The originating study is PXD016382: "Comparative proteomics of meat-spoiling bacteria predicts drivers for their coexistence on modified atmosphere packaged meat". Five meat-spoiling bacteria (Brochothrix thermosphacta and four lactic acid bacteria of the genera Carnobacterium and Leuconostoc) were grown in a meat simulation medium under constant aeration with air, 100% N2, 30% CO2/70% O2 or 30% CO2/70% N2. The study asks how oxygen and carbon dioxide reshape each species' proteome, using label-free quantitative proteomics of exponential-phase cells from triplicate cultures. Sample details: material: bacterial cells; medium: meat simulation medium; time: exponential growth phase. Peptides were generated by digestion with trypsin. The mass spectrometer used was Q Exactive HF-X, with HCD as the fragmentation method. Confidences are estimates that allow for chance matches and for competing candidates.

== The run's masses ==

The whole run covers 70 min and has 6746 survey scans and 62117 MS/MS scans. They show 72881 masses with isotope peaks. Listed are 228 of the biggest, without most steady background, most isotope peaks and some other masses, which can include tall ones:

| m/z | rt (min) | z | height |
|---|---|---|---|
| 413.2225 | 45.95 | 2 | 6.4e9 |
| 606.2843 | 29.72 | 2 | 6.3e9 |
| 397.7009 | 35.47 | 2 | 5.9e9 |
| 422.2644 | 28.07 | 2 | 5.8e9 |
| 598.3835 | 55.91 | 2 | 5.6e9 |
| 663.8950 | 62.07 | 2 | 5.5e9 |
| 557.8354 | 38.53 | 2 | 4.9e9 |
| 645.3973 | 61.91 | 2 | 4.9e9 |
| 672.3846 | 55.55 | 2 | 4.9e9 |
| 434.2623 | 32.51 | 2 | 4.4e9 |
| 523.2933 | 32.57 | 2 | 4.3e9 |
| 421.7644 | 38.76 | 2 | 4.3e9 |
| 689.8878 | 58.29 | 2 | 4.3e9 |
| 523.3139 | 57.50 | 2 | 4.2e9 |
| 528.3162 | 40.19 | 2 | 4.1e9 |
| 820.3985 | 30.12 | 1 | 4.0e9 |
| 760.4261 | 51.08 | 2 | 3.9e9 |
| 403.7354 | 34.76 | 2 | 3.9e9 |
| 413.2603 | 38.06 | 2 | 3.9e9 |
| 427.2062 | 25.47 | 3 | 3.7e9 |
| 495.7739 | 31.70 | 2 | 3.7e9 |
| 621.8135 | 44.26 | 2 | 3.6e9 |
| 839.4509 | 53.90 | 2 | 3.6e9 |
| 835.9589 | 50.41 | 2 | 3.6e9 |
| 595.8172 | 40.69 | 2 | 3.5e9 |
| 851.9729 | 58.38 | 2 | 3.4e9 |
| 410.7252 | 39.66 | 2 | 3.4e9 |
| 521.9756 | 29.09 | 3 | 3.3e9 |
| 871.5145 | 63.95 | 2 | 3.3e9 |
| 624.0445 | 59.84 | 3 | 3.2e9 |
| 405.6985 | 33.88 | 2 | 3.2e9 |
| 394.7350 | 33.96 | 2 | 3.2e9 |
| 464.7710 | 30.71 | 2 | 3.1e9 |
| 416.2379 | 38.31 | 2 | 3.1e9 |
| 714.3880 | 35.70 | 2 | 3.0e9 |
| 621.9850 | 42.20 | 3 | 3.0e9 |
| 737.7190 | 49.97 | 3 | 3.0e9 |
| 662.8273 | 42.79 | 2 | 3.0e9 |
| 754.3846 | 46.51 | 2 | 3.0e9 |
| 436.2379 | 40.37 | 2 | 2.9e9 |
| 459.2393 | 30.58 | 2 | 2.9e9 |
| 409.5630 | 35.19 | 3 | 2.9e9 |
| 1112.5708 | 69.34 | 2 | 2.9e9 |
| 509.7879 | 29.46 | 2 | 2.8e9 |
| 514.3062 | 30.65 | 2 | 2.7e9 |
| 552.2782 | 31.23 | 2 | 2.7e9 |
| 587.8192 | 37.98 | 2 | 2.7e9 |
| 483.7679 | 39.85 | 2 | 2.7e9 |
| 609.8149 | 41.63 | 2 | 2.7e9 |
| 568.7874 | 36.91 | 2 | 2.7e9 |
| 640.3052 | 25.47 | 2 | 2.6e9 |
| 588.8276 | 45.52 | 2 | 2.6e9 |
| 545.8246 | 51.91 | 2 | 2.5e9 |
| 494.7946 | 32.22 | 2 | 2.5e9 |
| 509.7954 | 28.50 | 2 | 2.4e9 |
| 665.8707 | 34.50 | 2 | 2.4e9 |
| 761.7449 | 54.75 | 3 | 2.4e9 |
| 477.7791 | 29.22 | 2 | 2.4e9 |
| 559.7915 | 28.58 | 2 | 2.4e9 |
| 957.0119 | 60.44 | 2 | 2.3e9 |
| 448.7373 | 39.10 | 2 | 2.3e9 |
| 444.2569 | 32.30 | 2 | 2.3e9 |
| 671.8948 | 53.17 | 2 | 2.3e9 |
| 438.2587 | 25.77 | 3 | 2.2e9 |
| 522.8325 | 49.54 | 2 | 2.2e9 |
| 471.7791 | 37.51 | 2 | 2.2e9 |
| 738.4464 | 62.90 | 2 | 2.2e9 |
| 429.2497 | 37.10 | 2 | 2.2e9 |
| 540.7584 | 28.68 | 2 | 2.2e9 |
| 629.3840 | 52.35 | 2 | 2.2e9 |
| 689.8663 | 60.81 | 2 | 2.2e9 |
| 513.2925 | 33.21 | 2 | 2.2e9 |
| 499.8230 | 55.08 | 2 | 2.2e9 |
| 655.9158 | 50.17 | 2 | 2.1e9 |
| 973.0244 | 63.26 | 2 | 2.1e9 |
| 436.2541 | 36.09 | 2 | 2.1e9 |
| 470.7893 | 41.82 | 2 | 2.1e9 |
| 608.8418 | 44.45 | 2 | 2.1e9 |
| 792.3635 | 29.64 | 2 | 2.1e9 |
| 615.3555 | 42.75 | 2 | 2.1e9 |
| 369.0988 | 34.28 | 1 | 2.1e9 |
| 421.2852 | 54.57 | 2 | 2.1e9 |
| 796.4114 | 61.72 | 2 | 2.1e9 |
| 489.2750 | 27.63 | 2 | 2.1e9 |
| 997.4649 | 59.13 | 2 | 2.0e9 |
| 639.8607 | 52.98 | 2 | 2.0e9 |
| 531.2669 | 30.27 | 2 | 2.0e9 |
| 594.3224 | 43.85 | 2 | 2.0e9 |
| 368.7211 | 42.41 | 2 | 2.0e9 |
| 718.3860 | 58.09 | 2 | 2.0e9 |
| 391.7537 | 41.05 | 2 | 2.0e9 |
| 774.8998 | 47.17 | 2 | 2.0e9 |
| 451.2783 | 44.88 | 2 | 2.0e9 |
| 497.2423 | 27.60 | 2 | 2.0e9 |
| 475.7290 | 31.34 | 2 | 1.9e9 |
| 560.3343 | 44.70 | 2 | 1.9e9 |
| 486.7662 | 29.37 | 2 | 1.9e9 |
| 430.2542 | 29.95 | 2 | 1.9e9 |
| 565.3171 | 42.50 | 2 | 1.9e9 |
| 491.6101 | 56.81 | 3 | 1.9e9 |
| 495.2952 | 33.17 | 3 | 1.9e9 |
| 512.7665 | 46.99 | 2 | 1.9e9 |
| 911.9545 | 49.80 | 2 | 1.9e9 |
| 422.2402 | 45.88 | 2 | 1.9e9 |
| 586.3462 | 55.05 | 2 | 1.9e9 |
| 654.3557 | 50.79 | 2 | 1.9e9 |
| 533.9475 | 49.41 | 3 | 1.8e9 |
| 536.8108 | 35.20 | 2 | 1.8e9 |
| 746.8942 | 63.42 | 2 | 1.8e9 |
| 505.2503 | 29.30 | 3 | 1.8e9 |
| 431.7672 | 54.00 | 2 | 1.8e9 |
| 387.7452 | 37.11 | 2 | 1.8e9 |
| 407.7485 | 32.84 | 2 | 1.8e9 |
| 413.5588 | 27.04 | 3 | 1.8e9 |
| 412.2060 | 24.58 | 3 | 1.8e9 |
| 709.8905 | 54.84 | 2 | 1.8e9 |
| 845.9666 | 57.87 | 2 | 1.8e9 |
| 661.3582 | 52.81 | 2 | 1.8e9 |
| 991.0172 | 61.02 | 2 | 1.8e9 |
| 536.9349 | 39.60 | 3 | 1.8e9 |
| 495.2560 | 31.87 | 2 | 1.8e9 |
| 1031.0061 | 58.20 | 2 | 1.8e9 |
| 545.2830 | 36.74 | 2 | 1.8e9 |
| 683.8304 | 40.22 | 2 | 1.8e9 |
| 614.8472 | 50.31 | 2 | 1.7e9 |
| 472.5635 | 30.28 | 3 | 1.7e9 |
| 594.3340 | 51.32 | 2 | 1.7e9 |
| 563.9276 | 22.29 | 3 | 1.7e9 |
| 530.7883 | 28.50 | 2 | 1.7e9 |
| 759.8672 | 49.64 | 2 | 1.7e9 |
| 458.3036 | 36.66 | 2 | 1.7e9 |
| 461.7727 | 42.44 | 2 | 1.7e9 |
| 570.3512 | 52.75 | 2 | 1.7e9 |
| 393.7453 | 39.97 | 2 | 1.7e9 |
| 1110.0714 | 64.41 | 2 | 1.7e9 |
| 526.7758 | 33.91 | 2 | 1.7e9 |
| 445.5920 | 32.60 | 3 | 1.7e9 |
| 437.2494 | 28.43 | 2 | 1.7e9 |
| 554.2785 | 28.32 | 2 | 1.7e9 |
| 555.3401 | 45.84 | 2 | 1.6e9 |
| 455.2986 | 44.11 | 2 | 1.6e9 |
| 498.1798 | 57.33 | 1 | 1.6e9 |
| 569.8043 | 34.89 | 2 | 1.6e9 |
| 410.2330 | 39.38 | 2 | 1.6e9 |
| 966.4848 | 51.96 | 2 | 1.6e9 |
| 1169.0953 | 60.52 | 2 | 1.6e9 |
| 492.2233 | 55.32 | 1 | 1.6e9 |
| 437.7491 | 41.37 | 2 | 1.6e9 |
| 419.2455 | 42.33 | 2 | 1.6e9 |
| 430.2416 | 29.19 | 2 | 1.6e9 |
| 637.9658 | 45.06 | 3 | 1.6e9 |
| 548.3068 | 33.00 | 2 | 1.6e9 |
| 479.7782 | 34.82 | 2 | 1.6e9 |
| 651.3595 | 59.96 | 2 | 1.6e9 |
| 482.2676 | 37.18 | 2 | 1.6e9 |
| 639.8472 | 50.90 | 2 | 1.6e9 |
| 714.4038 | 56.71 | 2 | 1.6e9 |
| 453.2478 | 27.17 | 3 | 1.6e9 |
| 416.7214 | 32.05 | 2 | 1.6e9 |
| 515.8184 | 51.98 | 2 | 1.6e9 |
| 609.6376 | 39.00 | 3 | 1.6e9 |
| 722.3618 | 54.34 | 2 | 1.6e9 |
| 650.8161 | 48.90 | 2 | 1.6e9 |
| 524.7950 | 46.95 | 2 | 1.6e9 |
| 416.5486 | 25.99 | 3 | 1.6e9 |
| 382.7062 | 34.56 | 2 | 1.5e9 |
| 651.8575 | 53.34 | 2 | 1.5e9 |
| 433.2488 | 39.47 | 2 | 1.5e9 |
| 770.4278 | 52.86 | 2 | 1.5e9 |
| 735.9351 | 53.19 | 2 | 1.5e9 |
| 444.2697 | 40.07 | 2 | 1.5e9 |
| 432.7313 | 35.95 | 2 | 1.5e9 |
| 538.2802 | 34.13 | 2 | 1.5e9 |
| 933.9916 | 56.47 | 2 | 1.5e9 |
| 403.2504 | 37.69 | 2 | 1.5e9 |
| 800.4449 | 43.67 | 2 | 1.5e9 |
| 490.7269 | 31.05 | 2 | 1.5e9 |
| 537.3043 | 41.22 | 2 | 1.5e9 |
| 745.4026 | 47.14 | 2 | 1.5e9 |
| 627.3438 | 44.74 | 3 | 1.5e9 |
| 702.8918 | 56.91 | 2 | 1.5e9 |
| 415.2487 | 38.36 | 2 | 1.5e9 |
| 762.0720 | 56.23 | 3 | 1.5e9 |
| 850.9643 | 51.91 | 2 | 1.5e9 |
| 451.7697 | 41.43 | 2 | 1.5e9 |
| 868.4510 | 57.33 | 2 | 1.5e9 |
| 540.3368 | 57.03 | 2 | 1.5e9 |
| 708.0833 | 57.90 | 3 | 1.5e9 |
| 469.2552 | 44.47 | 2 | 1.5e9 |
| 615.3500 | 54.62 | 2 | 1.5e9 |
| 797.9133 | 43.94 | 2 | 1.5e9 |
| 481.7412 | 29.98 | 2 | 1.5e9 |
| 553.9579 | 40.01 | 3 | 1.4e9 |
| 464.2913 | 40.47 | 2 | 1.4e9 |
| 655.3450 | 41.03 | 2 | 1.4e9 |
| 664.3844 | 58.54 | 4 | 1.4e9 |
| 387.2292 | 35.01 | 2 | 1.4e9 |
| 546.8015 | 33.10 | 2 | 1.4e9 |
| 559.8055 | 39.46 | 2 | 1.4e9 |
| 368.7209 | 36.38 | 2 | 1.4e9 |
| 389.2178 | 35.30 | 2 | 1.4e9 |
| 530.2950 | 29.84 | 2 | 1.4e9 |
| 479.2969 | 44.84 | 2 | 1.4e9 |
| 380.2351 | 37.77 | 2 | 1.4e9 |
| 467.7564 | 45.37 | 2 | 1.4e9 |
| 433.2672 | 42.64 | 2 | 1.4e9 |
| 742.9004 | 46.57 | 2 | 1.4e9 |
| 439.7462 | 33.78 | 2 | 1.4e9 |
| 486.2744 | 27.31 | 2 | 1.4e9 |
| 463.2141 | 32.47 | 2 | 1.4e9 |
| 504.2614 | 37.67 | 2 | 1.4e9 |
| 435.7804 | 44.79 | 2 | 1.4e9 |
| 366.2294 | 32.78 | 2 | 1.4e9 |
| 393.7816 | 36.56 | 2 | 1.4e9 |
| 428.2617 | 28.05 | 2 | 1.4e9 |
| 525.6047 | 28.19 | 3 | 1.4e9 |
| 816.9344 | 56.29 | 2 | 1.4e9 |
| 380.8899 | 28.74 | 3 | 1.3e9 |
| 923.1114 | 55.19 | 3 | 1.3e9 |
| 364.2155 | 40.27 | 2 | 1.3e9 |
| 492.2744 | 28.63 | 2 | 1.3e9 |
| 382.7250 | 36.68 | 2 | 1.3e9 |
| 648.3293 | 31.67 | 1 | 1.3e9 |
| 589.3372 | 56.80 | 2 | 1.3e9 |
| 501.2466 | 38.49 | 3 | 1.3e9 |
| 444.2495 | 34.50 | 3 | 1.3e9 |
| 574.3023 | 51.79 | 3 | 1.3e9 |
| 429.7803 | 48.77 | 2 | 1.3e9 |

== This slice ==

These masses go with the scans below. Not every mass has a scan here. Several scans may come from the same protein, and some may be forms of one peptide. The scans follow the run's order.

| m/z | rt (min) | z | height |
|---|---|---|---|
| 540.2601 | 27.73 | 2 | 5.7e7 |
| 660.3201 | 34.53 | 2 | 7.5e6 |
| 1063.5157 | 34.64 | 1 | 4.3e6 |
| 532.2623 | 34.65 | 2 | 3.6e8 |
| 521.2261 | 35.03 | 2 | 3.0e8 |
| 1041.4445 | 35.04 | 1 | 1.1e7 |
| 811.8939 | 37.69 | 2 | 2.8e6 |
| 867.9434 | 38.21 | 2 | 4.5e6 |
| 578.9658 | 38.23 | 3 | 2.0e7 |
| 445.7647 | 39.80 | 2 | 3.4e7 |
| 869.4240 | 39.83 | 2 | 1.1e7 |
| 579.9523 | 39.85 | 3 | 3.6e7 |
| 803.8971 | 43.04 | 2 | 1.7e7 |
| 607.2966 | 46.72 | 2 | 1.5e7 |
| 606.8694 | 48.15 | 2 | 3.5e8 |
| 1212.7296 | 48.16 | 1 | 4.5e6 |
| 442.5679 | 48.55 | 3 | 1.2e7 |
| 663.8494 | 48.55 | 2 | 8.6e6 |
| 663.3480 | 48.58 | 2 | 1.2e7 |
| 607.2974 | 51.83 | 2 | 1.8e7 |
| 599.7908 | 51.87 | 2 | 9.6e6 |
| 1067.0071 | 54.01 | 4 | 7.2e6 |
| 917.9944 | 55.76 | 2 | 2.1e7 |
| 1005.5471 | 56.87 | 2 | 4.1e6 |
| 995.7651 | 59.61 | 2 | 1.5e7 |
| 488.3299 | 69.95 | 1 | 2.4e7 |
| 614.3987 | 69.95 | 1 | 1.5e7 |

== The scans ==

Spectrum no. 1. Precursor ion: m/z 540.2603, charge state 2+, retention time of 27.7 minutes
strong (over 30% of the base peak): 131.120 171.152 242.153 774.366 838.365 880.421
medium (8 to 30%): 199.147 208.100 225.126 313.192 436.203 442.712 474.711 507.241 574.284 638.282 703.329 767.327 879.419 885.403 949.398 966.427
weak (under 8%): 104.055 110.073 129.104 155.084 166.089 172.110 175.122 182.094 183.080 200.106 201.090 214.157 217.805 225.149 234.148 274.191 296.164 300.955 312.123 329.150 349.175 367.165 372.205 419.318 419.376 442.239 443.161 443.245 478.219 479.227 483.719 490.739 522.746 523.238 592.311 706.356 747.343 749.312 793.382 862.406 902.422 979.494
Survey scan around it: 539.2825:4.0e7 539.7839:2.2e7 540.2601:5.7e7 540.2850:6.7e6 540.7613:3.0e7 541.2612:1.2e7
Peak identities:
m/z 774.366: y7-CH4SO
m/z 838.365: y7
m/z 242.153: b2
m/z 474.711: y8-H2O++
m/z 225.126: b2-NH3
m/z 638.282: y5
m/z 767.327: y6
m/z 507.241: y4
m/z 574.284: y5-CH4SO
m/z 703.329: y6-CH4SO
m/z 313.192: b3
m/z 949.398: y8-NH3
m/z 436.203: y3
m/z 966.427: y8
m/z 443.245: y4-CH4SO
m/z 200.106: internal QA
m/z 175.122: y1
m/z 214.157: a2
m/z 902.422: y8-CH4SO
m/z 372.205: y3-CH4SO
m/z 183.080: internal AE-H2O
m/z 329.150: internal QAE
m/z 201.090: internal AE
m/z 442.239: b4
m/z 749.312: y6-H2O
m/z 104.055: imm M
m/z 172.110: internal QA-CO
m/z 296.164: b3-NH3
m/z 483.719: y8++
Peptide call: IQAEMANM[+15.9949]R, 99%
Source protein: Protein GrpE (grpE, A0A5F0MBG9)

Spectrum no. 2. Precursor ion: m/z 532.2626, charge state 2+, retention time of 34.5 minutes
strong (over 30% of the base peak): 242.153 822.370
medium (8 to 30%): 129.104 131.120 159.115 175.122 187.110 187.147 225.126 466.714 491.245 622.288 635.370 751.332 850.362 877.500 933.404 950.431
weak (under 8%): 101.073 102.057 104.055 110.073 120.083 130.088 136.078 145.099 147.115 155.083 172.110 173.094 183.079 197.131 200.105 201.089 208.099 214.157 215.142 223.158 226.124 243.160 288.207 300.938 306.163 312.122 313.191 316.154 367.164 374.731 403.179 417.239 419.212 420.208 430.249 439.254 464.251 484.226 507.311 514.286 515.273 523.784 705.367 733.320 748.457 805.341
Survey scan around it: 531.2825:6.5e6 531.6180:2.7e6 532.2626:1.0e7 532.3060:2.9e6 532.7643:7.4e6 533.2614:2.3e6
Against scan 1, this peptide measures about 16.00 Da lighter. Recurring here: that scan's b2, b3 and y1. Moved by the same mass: scan 1's y3 to 420.208, y4 to 491.245, y5 to 622.288, y6 to 751.332, y7 to 822.370.
Peak identities:
m/z 822.370: y7
m/z 242.153: b2
m/z 622.288: y5
m/z 751.332: y6
m/z 466.714: y8-H2O++
m/z 491.245: y4
m/z 225.126: b2-NH3
m/z 933.404: y8-NH3
m/z 950.431: y8
m/z 175.122: y1
m/z 313.191: b3
m/z 420.208: y3
m/z 101.073: imm Q
m/z 214.157: a2
m/z 306.163: y2
m/z 173.094: internal AE-CO
m/z 403.179: y3-NH3
m/z 104.055: imm M
m/z 200.105: internal QA
m/z 102.057: imm E
m/z 733.320: y6-H2O
m/z 805.341: y7-NH3
m/z 183.079: internal AE-H2O
m/z 172.110: internal QA-CO
m/z 367.164: y6-H2O++
m/z 201.089: internal AE
Peptide call: IQAEMANMR, 99%
Source protein: Protein GrpE (grpE, A0A5F0MBG9)

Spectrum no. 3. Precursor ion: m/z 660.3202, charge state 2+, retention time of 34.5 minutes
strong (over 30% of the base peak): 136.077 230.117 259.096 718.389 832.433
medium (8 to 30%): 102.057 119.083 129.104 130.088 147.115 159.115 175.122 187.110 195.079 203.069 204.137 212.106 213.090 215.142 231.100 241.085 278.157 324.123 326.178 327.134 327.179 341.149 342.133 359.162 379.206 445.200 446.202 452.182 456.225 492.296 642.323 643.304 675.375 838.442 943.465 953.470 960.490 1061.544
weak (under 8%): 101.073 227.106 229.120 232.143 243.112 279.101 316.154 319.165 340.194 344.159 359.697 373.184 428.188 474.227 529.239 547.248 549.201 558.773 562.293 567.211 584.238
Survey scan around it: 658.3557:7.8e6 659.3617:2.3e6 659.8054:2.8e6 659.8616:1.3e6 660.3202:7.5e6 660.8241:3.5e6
Peak identities:
m/z 718.389: y6
m/z 832.433: y7
m/z 259.096: b2
m/z 230.117: internal TQ
m/z 379.206: y3
m/z 231.100: a2
m/z 241.085: b2-H2O
m/z 147.115: y1
m/z 1061.544: y9
m/z 341.149: internal NPE
m/z 129.104: y1-H2O
m/z 342.133: b3-H2O
m/z 278.157: y2
m/z 215.142: internal LT
m/z 492.296: y4
m/z 212.106: internal NP
m/z 359.162: internal ETQ
m/z 943.465: y8-NH3
m/z 960.490: y8
m/z 102.057: a1
m/z 130.088: y1-NH3
m/z 584.238: b5-H2O
m/z 101.073: imm Q
m/z 227.106: internal PE
m/z 344.159: internal TQN
m/z 359.697: y6++
m/z 243.112: internal QN
m/z 340.194: internal PEL
Peptide call: EETQNPELTMK, 99%
Source protein: Uncharacterized protein (CKN69_09490, A0A7Z8CX00)
Looks chimeric with: SDYDYLDKDGK [z=2] - b2 203.069, y2 204.137, y3 319.165, y5 562.293, y6 675.375, y7 838.442, y8 953.470

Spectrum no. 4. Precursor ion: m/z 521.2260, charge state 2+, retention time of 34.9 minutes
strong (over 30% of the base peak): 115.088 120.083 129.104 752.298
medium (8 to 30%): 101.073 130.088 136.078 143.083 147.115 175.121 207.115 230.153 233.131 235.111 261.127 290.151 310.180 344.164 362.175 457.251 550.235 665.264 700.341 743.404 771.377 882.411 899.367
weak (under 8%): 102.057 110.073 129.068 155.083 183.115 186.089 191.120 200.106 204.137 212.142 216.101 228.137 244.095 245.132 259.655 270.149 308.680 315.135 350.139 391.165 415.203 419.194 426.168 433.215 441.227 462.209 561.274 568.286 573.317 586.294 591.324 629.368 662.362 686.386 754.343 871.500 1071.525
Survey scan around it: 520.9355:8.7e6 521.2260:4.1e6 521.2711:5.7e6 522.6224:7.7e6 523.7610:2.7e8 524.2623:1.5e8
Peak identities:
m/z 120.083: imm F
m/z 752.298: b7
m/z 115.088: a2
m/z 899.367: y7
m/z 665.264: y5
m/z 550.235: y4
m/z 143.083: b2
m/z 175.121: y1
m/z 290.151: b3
m/z 419.194: y3
m/z 350.139: internal FSD
m/z 102.057: imm E
Peptide call: AAFSDMEDR, 99%
Source protein: Protein GrpE (grpE, A0A5F0MBG9)

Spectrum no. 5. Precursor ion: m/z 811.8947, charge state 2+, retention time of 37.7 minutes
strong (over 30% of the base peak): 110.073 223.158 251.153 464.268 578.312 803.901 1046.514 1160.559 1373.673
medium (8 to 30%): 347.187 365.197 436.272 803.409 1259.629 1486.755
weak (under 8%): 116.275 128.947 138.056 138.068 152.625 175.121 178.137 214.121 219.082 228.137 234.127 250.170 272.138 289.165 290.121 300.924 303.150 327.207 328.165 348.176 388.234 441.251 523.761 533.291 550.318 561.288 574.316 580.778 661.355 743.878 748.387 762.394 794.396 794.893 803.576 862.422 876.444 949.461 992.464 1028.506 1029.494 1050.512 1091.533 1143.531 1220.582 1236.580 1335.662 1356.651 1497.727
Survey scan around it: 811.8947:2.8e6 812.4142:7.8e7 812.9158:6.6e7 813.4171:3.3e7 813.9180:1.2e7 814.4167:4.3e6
Peak identities:
m/z 533.291: y5
m/z 290.121: b3
m/z 661.355: y6
m/z 219.082: b2
m/z 1220.582: y11
m/z 992.464: y9
m/z 1091.533: y10
Peptide call: AM[+15.9949]AIEVSDEQGESLK, 90%
Source protein: Protein GrpE (grpE, A0A5F0MBG9)
Looks chimeric with: HLNVNPSNSSWVNR [z=2] - y1 175.121, b2 251.153, y2 289.165, b3 365.197, y3 388.234, b4 464.268, y4 574.316, b5 578.312, y6 748.387, b7 762.394, y7 862.422, b8 876.444, y8 949.461, y9 1046.514, b10 1050.512, y10 1160.559, y11 1259.629, b12 1335.662, y12 1373.673, y13 1486.755

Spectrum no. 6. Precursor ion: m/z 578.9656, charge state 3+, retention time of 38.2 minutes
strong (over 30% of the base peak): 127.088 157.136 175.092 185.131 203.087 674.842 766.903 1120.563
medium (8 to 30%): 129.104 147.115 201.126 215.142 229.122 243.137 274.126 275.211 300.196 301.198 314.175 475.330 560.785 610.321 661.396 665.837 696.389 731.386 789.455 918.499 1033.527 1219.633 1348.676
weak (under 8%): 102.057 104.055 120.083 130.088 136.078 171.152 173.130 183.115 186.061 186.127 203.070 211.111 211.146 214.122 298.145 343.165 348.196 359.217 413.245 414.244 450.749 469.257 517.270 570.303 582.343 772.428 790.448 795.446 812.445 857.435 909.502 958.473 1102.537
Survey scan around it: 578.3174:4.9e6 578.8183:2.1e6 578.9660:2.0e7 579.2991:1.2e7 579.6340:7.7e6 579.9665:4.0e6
Peak identities:
m/z 175.092: a2
m/z 203.087: b2
m/z 157.136: internal AI-CO
m/z 1120.563: y10
m/z 766.903: y14++
m/z 674.842: y12++
m/z 185.131: internal AI
m/z 274.126: b3
m/z 314.175: internal AIE
m/z 201.126: internal SL
m/z 610.321: y11++
m/z 665.837: y12-H2O++
m/z 731.386: y13++
m/z 560.785: y10++
m/z 243.137: internal IE
m/z 661.396: y6
m/z 1219.633: y11
m/z 129.104: y1-H2O
m/z 147.115: y1
m/z 1033.527: y9
m/z 229.122: internal EV
m/z 918.499: y8
m/z 475.330: y4
m/z 1348.676: y12
m/z 215.142: internal IE-CO
m/z 789.455: y7
m/z 275.211: y2
m/z 130.088: y1-NH3
m/z 104.055: imm M
m/z 183.115: internal SL-H2O
m/z 413.245: internal AIEV
m/z 772.428: y7-NH3
m/z 517.270: y9++
m/z 102.057: imm E
m/z 211.111: internal EV-H2O
m/z 203.070: internal SD
m/z 173.130: internal SL-CO
m/z 450.749: y8-H2O++
Peptide call: AMAIEVSDEQGESLKK, 99%
Source protein: Protein GrpE (grpE, A0A5F0MBG9)

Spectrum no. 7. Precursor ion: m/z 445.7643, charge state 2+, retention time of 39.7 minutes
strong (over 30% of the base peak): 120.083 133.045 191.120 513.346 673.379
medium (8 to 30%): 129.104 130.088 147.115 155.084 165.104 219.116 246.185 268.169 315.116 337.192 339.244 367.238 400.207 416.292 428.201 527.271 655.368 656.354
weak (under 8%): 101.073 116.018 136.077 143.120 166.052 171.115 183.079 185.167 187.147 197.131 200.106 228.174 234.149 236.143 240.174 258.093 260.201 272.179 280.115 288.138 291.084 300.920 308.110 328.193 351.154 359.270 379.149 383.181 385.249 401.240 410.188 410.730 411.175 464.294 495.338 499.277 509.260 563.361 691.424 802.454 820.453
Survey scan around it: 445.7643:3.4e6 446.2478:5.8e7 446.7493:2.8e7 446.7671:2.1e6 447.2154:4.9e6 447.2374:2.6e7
Peak identities:
m/z 120.083: imm F
m/z 147.115: y1
m/z 129.104: y1-H2O
m/z 130.088: y1-NH3
m/z 183.079: b2-NH3
m/z 200.106: b2
m/z 464.294: y4
m/z 691.424: y6
m/z 260.201: y2
m/z 563.361: y5
m/z 101.073: imm Q
m/z 802.454: y7-NH3
Peptide call: AQQVGFLK, 98%
Source protein: Uncharacterized protein (CKN69_09490, A0A7Z8CX00)

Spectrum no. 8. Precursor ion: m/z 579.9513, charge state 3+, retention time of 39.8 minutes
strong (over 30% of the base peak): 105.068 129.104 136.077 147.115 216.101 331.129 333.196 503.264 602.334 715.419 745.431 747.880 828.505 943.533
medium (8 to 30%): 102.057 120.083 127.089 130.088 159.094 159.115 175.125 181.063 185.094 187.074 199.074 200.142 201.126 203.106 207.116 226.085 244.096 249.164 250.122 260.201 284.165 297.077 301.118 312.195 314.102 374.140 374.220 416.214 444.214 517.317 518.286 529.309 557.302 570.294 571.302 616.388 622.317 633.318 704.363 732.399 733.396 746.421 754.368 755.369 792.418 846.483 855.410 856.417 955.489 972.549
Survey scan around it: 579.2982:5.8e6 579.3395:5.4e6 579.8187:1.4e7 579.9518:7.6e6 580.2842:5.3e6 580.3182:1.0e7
Peak identities:
m/z 331.129: b3
m/z 216.101: a2
m/z 147.115: y1
m/z 747.880: y12++
m/z 129.104: y1-H2O
m/z 622.317: y10-NH3++
m/z 130.088: y1-NH3
m/z 260.201: y2
m/z 244.096: b2
m/z 120.083: imm F
m/z 314.102: b3-NH3
m/z 704.363: y11++
m/z 226.085: b2-H2O
m/z 102.057: imm E
m/z 633.318: y5
m/z 518.286: y4
Peptide call: NESFQEEKLDEEIK, 90%
Source protein: Protein GrpE (grpE, A0A5F0MBG9)
Looks chimeric with: SQDLLVEAQR [z=2] - y3 374.220, b4 444.214, y4 503.264, b5 557.302, y5 602.334, y6 715.419, y7 828.505, y8 943.533

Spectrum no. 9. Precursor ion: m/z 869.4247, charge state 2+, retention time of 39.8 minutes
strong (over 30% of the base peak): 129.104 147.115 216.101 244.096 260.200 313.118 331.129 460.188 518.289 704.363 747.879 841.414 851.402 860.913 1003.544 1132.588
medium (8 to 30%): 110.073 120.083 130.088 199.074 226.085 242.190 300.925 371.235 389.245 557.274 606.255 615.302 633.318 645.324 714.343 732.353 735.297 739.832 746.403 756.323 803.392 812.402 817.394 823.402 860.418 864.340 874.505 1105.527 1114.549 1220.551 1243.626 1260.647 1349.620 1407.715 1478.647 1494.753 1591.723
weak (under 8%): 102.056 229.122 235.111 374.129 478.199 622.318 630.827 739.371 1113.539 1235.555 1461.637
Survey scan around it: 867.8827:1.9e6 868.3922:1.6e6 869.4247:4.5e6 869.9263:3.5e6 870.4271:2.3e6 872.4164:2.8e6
Same neutral mass as scan 8, at another charge and at about the same time. Shared peaks include scan 8's b2, b3, y1, y2, y4, y5, y11++ and y12++.
Peak identities:
m/z 244.096: b2
m/z 747.879: y12++
m/z 260.200: y2
m/z 147.115: y1
m/z 860.913: precursor-NH3++
m/z 518.289: y4
m/z 1132.588: y9
m/z 313.118: b3-H2O
m/z 216.101: a2
m/z 129.104: y1-H2O
m/z 704.363: y11++
m/z 460.188: b4-H2O
m/z 331.129: b3
m/z 1003.544: y8
m/z 1478.647: b12
m/z 130.088: y1-NH3
m/z 746.403: y6
m/z 633.318: y5
m/z 874.505: y7
m/z 1260.647: y10
m/z 860.418: precursor-H2O++
m/z 226.085: b2-H2O
m/z 1220.551: b10
m/z 1407.715: y11
m/z 812.402: y13++
m/z 1494.753: y12
m/z 1243.626: y10-NH3
m/z 389.245: y3
m/z 1105.527: b9
m/z 120.083: imm F
m/z 739.832: b12++
m/z 371.235: y3-H2O
m/z 606.255: b5
m/z 735.297: b6
m/z 615.302: y5-H2O
m/z 803.392: y13-H2O++
m/z 1591.723: b13
m/z 242.190: y2-H2O
m/z 864.340: b7
m/z 630.827: y10++
m/z 229.122: internal LD
m/z 478.199: b4
m/z 622.318: y10-NH3++
m/z 235.111: internal SF
m/z 739.371: y12-NH3++
m/z 102.056: imm E
Peptide call: NESFQEEKLDEEIK, 99%
Source protein: Protein GrpE (grpE, A0A5F0MBG9)

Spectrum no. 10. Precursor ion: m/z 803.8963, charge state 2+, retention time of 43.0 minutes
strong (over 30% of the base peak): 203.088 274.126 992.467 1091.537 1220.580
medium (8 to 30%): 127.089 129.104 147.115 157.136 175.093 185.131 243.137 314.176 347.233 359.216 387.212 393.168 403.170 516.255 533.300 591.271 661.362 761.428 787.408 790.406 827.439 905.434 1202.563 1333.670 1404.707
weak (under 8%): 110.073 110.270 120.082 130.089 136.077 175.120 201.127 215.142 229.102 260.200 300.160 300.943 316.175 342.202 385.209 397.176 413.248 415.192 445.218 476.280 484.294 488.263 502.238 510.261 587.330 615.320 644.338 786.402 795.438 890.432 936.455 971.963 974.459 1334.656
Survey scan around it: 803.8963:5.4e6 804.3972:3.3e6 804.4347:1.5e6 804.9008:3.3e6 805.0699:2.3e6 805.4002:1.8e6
Relative to scan 5, this peptide measures about 16.00 Da lighter. Recurring here: scan 5's y5, y6, y9, y10 and y11. Shifted by that mass: scan 5's b2 to 203.088, b3 to 274.126.
Peak identities:
m/z 274.126: b3
m/z 992.467: y9
m/z 1220.580: y11
m/z 1091.537: y10
m/z 203.088: b2
m/z 175.093: a2
m/z 359.216: a4
m/z 157.136: internal AI-CO
m/z 905.434: y8
m/z 533.300: y5
m/z 185.131: internal AI
m/z 387.212: b4
m/z 1333.670: y12
m/z 314.176: internal AIE
m/z 347.233: y3
m/z 516.255: b5
m/z 790.406: y7
m/z 243.137: internal IE
m/z 1404.707: y13
m/z 147.115: y1
m/z 661.362: y6
m/z 1202.563: y11-H2O
m/z 129.104: y1-H2O
m/z 215.142: internal IE-CO
m/z 130.089: y1-NH3
m/z 615.320: b6
m/z 476.280: y4
m/z 488.263: a5
m/z 201.127: internal SL
m/z 316.175: internal MAI
m/z 974.459: y9-H2O
m/z 260.200: y2
m/z 413.248: internal AIEV
m/z 644.338: y6-NH3
m/z 445.218: internal MAIE
m/z 587.330: a6
Peptide call: AMAIEVSDEQGESLK, 99%
Source protein: Protein GrpE (grpE, A0A5F0MBG9)

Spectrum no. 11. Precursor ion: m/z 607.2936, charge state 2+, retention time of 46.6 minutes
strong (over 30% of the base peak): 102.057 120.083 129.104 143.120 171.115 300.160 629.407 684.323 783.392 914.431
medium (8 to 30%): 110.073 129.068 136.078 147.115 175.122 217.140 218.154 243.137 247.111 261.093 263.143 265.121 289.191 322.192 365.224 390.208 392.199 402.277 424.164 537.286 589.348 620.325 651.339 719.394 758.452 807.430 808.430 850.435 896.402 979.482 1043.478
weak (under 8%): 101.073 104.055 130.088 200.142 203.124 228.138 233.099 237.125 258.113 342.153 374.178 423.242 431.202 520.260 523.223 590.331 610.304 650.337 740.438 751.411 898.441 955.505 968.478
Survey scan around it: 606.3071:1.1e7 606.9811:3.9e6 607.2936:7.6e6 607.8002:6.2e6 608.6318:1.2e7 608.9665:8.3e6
Peak identities:
m/z 143.120: a2
m/z 120.083: imm F
m/z 171.115: b2
m/z 684.323: y5
m/z 783.392: y6
m/z 300.160: b3
m/z 914.431: y7
m/z 102.057: imm E
m/z 1043.478: y8
m/z 850.435: y7-CH4SO
m/z 719.394: y6-CH4SO
m/z 537.286: y4
m/z 620.325: y5-CH4SO
m/z 979.482: y8-CH4SO
m/z 175.122: y1
m/z 243.137: internal LE
m/z 322.192: y2
m/z 392.199: y6++
m/z 261.093: internal EM
m/z 423.242: y3
m/z 233.099: internal EM-CO
m/z 374.178: internal LEM
m/z 104.055: imm M
m/z 431.202: b4
m/z 520.260: y4-NH3
Peptide call: GLEMVM[+15.9949]NTFR, 90%
Source protein: Protein GrpE (grpE, A0A5F0MBG9)

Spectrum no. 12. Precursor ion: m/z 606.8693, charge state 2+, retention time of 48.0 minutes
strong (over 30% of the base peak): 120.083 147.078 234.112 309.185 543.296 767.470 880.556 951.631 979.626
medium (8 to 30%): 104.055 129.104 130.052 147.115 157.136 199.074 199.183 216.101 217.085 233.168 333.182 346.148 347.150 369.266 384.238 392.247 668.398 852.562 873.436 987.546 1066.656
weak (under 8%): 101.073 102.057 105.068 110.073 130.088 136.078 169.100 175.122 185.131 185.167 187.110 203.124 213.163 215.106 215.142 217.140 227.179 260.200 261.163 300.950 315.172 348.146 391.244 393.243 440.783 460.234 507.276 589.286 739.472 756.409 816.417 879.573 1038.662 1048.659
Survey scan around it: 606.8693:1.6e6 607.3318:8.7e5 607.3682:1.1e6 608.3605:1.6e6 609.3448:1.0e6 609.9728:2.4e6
Peak identities:
m/z 234.112: y2
m/z 880.556: b8
m/z 147.078: y1
m/z 979.626: b9
m/z 767.470: b7
m/z 951.631: a9
m/z 130.052: y1-NH3
m/z 217.085: y2-NH3
m/z 852.562: a8
m/z 1066.656: b10
m/z 104.055: imm M
m/z 216.101: y2-H2O
m/z 668.398: b6
m/z 384.238: b7++
m/z 333.182: y3
m/z 369.266: b3
m/z 440.783: b8++
m/z 739.472: a7
m/z 185.167: a2
m/z 1038.662: a10
m/z 213.163: b2
m/z 101.073: imm Q
m/z 187.110: internal VS
m/z 315.172: y3-H2O
m/z 169.100: internal PA
Peptide call: VLRPAMVIVSQ, 99%
Source protein: Protein GrpE (grpE, A0A5F0MBG9)

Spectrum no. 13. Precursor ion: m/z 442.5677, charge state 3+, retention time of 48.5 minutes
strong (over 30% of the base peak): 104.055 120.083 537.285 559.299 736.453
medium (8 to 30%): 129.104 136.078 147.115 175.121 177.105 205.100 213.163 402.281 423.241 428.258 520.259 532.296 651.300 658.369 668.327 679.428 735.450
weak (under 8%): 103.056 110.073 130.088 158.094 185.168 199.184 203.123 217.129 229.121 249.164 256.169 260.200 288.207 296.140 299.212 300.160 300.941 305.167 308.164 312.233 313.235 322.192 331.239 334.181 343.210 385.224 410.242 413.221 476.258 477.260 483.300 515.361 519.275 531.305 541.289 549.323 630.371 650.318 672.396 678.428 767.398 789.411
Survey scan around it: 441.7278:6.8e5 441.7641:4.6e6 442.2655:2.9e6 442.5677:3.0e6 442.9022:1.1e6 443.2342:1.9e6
Against scan 11, this peptide measures about 112.11 Da heavier. Shared peaks include scan 11's y1, y2, y3 and y4.
Peak identities:
m/z 120.083: imm F
m/z 537.285: y4
m/z 104.055: imm M
m/z 559.299: b5
m/z 668.327: y5
m/z 658.369: b6
m/z 428.258: b4
m/z 423.241: y3
m/z 520.259: y4-NH3
m/z 651.300: y5-NH3
m/z 175.121: y1
m/z 322.192: y2
m/z 519.275: y4-H2O
m/z 630.371: a6
m/z 541.289: b5-H2O
m/z 410.242: b4-H2O
m/z 299.212: b3
m/z 767.398: y6
m/z 650.318: y5-H2O
m/z 305.167: y2-NH3
m/z 531.305: a5
m/z 158.094: y1-NH3
m/z 300.160: internal GLE
m/z 789.411: b7
Peptide call: KGLEMVMNTFR, 99%
Source protein: Protein GrpE (grpE, A0A5F0MBG9)

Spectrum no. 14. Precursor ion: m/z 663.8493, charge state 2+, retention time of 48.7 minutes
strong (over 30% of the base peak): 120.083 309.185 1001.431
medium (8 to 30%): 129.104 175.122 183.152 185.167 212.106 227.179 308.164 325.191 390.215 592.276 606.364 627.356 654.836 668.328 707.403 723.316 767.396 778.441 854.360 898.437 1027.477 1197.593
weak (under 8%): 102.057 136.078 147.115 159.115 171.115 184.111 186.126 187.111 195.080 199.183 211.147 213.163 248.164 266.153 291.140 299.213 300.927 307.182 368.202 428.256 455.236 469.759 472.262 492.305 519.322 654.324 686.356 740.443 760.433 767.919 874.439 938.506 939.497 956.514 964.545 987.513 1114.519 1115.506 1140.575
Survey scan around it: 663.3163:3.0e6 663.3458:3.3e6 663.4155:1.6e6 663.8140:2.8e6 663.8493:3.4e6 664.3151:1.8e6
Peak identities:
m/z 120.083: imm F
m/z 1197.593: y10
m/z 175.122: y1
m/z 898.437: y7
m/z 767.396: y6
m/z 668.328: y5
m/z 654.836: precursor-NH3++
m/z 1027.477: y8
m/z 1140.575: y9
m/z 102.057: imm E
m/z 428.256: b4
m/z 299.213: b3
m/z 186.126: b2
Peptide call: KGLEMVMNTFR isolated at M+1, 98%
Source protein: Protein GrpE (grpE, A0A5F0MBG9)

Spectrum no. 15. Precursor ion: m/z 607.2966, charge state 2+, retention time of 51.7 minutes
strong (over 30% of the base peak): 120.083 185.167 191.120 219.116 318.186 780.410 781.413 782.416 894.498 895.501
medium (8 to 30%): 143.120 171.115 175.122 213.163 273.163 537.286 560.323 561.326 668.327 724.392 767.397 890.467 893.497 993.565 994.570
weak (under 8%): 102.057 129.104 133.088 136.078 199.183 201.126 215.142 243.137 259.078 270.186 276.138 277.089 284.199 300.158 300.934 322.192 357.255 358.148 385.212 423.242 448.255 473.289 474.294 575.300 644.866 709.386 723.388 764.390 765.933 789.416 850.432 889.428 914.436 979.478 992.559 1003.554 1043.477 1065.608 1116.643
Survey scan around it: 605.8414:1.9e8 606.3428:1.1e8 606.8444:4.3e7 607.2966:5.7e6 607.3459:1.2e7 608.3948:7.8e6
Same precursor as scan 11, but 5 min later. A modification may sit on another residue here, which would move the fragments between the two sites. Shared peaks include that scan's b2, b3, y1, y2, y3, y4, y7 and y8.
Peak identities:
m/z 120.083: imm F
m/z 143.120: a2
m/z 668.327: y5
m/z 175.122: y1
m/z 171.115: b2
m/z 767.397: y6
m/z 537.286: y4
m/z 575.300: precursor-CH4SO++
m/z 979.478: y8-CH4SO
m/z 850.432: y7-CH4SO
m/z 914.436: y7
m/z 300.158: b3
m/z 423.242: y3
m/z 1043.477: y8
m/z 322.192: y2
m/z 102.057: imm E
Peptide call: GLEM[+15.9949]VMNTFR, 99%
Source protein: Protein GrpE (grpE, A0A5F0MBG9)
Looks chimeric with: FAVLGYSNALR [z=2] - b2 219.116, b3 318.186, y4 473.289, y5 560.323, y6 723.388, y7 780.410, y8 893.497

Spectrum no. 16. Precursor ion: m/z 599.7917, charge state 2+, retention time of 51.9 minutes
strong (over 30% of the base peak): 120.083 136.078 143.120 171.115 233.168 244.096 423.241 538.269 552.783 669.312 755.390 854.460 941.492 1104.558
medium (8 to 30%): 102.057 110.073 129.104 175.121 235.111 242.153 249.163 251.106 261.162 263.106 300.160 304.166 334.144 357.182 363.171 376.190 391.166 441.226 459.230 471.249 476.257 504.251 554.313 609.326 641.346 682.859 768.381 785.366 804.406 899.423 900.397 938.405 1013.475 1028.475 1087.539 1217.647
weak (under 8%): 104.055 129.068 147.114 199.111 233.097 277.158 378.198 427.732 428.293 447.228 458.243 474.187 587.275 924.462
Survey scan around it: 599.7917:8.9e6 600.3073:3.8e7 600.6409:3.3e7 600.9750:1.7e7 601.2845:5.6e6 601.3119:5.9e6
Against scan 11, this peptide measures about 15.00 Da lighter. Recurring here: that scan's b2, b3, y1 and y3. Shifted by that mass: scan 11's y5 to 669.312, y6 to 768.381, y7 to 899.423, y8 to 1028.475.
Peak identities:
m/z 171.115: b2
m/z 120.083: imm F
m/z 143.120: a2
m/z 669.312: y5
m/z 423.241: y3
m/z 538.269: y4
m/z 768.381: y6
m/z 300.160: b3
m/z 899.423: y7
m/z 175.121: y1
m/z 1028.475: y8
m/z 102.057: imm E
m/z 104.055: imm M
Peptide call: GLEMVMN[+0.9840]TFR, 99%
Source protein: Protein GrpE (grpE, A0A5F0MBG9)

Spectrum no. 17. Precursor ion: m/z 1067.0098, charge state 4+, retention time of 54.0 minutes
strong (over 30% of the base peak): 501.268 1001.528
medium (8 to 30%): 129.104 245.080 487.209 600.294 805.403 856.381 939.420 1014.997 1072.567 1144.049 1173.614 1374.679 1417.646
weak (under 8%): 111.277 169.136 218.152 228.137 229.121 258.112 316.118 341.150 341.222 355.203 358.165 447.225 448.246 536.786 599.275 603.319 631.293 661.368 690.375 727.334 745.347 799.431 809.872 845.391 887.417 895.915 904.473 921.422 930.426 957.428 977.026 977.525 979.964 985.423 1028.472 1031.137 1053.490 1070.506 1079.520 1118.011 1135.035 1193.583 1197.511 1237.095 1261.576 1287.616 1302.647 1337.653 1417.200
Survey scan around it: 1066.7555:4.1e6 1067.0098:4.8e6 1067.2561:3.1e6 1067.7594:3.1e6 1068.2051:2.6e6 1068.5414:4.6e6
Peak identities:
m/z 1001.528: y9
m/z 501.268: y9++
m/z 1072.567: y10
m/z 1173.614: y11
m/z 1014.997: y18++
m/z 1144.049: y20++
m/z 805.403: y7
m/z 245.080: internal DE
m/z 487.209: b4
m/z 129.104: y1-H2O
m/z 600.294: b5
m/z 1261.576: b11
m/z 845.391: b15++
m/z 809.872: b14++
m/z 745.347: b13++
m/z 1302.647: y12
m/z 448.246: y4
m/z 1287.616: y23++
m/z 1237.095: y22++
m/z 1193.583: y21++
m/z 229.121: b2
m/z 358.165: b3
m/z 930.426: b17-H2O++
m/z 536.786: y10++
m/z 218.152: y2
m/z 690.375: y6
m/z 895.915: b16++
m/z 904.473: y8
m/z 727.334: internal PEKDEQ
m/z 1135.035: y20-H2O++
m/z 979.964: b18-H2O++
m/z 631.293: b11++
m/z 355.203: internal PEK
m/z 1118.011: b20++
m/z 599.275: internal PEKDE
m/z 1053.490: b19++
m/z 316.118: internal DEA
m/z 1079.520: y19++
m/z 258.112: internal EQ
m/z 799.431: b7
m/z 1070.506: y19-H2O++
Peptide call: LDEEIKASMDEIDEATSVEEPEKDEQETAPVDELTEAK isolated at M+2, 99%
Source protein: Protein GrpE (grpE, A0A5F0MBG9)

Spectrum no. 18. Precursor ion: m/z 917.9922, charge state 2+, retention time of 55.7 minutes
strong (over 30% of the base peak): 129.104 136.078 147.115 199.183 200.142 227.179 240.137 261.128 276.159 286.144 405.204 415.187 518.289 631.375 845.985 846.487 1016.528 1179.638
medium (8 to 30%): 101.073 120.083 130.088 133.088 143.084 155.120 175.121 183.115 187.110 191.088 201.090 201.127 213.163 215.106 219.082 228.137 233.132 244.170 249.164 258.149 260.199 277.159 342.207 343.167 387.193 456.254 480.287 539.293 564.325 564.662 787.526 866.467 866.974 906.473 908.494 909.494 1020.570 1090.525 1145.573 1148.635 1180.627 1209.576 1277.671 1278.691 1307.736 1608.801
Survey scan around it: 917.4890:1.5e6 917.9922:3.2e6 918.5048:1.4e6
Peak identities:
m/z 199.183: a2
m/z 276.159: y2
m/z 405.204: y3
m/z 518.289: y4
m/z 227.179: b2
m/z 631.375: y5
m/z 387.193: y3-H2O
m/z 342.207: b3
m/z 120.083: imm F
m/z 1148.635: y9
m/z 1277.671: y10
m/z 101.073: imm Q
m/z 258.149: y2-H2O
m/z 1090.525: b9
m/z 539.293: b5-H2O
m/z 1020.570: y8
Peptide call: LLDSQEQEFLLIEKE isolated at M+1, 99%
Source protein: Uncharacterized protein (CKN69_09490, A0A7Z8CX00)

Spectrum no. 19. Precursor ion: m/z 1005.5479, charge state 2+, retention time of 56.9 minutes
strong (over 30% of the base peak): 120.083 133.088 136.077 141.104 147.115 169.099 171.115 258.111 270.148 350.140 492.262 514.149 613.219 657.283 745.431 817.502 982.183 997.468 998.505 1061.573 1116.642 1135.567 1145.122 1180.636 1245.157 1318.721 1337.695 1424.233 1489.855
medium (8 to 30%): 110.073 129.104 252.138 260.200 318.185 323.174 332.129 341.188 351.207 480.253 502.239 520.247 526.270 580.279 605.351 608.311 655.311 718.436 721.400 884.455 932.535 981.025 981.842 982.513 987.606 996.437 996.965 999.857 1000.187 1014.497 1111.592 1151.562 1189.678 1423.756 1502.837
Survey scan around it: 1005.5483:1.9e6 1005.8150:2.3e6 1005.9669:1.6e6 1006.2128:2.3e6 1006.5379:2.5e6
Peak identities:
m/z 120.083: imm F
m/z 1489.855: y13
m/z 171.115: b2
m/z 147.115: y1
m/z 1116.642: y10
m/z 745.431: y13++
m/z 136.077: imm Y
m/z 129.104: y1-H2O
m/z 520.247: b5
m/z 987.606: y9
m/z 260.200: y2
m/z 318.185: b3
m/z 502.239: b5-H2O
Peptide call: VAFSDPYLENSQSIVVLK isolated at M+1, 90%
Source protein: Amino acid ABC transporter substrate-binding protein (CKN69_11560, A0A7Z8G4V7)

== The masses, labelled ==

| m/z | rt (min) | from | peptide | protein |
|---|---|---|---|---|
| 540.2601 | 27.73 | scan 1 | IQAEMANM[+15.9949]R | grpE |
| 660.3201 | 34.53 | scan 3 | EETQNPELTMK | Uncharacterized protein (A0A7Z8CX00) |
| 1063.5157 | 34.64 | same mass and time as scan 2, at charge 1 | IQAEMANMR | grpE |
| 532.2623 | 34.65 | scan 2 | IQAEMANMR | grpE |
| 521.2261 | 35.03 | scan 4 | AAFSDMEDR | grpE |
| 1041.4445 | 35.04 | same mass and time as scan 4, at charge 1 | AAFSDMEDR | grpE |
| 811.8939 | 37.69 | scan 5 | AM[+15.9949]AIEVSDEQGESLK | grpE |
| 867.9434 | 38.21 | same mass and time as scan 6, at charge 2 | AMAIEVSDEQGESLKK | grpE |
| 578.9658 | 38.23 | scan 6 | AMAIEVSDEQGESLKK | grpE |
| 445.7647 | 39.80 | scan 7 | AQQVGFLK | Uncharacterized protein (A0A7Z8CX00) |
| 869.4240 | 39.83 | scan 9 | NESFQEEKLDEEIK | grpE |
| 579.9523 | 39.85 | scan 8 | NESFQEEKLDEEIK | grpE |
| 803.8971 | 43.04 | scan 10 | AMAIEVSDEQGESLK | grpE |
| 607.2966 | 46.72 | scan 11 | GLEMVM[+15.9949]NTFR | grpE |
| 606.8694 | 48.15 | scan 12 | VLRPAMVIVSQ | grpE |
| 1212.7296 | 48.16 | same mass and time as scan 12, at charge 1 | VLRPAMVIVSQ | grpE |
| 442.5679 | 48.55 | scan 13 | KGLEMVMNTFR | grpE |
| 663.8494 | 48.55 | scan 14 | KGLEMVMNTFR isolated at M+1 | grpE |
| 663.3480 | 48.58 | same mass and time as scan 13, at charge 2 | KGLEMVMNTFR | grpE |
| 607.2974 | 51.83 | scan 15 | GLEM[+15.9949]VMNTFR | grpE |
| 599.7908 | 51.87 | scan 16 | GLEMVMN[+0.9840]TFR | grpE |
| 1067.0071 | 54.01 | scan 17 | LDEEIKASMDEIDEATSVEEPEKDEQETAPVDELTEAK isolated at M+2 | grpE |
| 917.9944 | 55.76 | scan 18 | LLDSQEQEFLLIEKE isolated at M+1 | Uncharacterized protein (A0A7Z8CX00) |
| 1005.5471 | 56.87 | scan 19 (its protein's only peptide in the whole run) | VAFSDPYLENSQSIVVLK isolated at M+1 | Amino acid ABC transporter substrate-binding protein (A0A7Z8G4V7) (rests on one peptide) |
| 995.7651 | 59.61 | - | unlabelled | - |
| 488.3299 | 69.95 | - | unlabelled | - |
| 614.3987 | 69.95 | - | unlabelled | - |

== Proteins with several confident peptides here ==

- Scans 1, 2, 4, 5, 6, 8, 9, 10, 11, 12, 13, 14, 15, 16 and 17: 9 peptides of Protein GrpE (grpE, A0A5F0MBG9). These scans cover residues 6-60, 64-72, 104-129 and 183-193 of its 193 residues.
- Scans 3, 7 and 18: 3 peptides of Uncharacterized protein (CKN69_09490, A0A7Z8CX00). These scans cover residues 47-57, 134-141 and 184-198 of its 198 residues.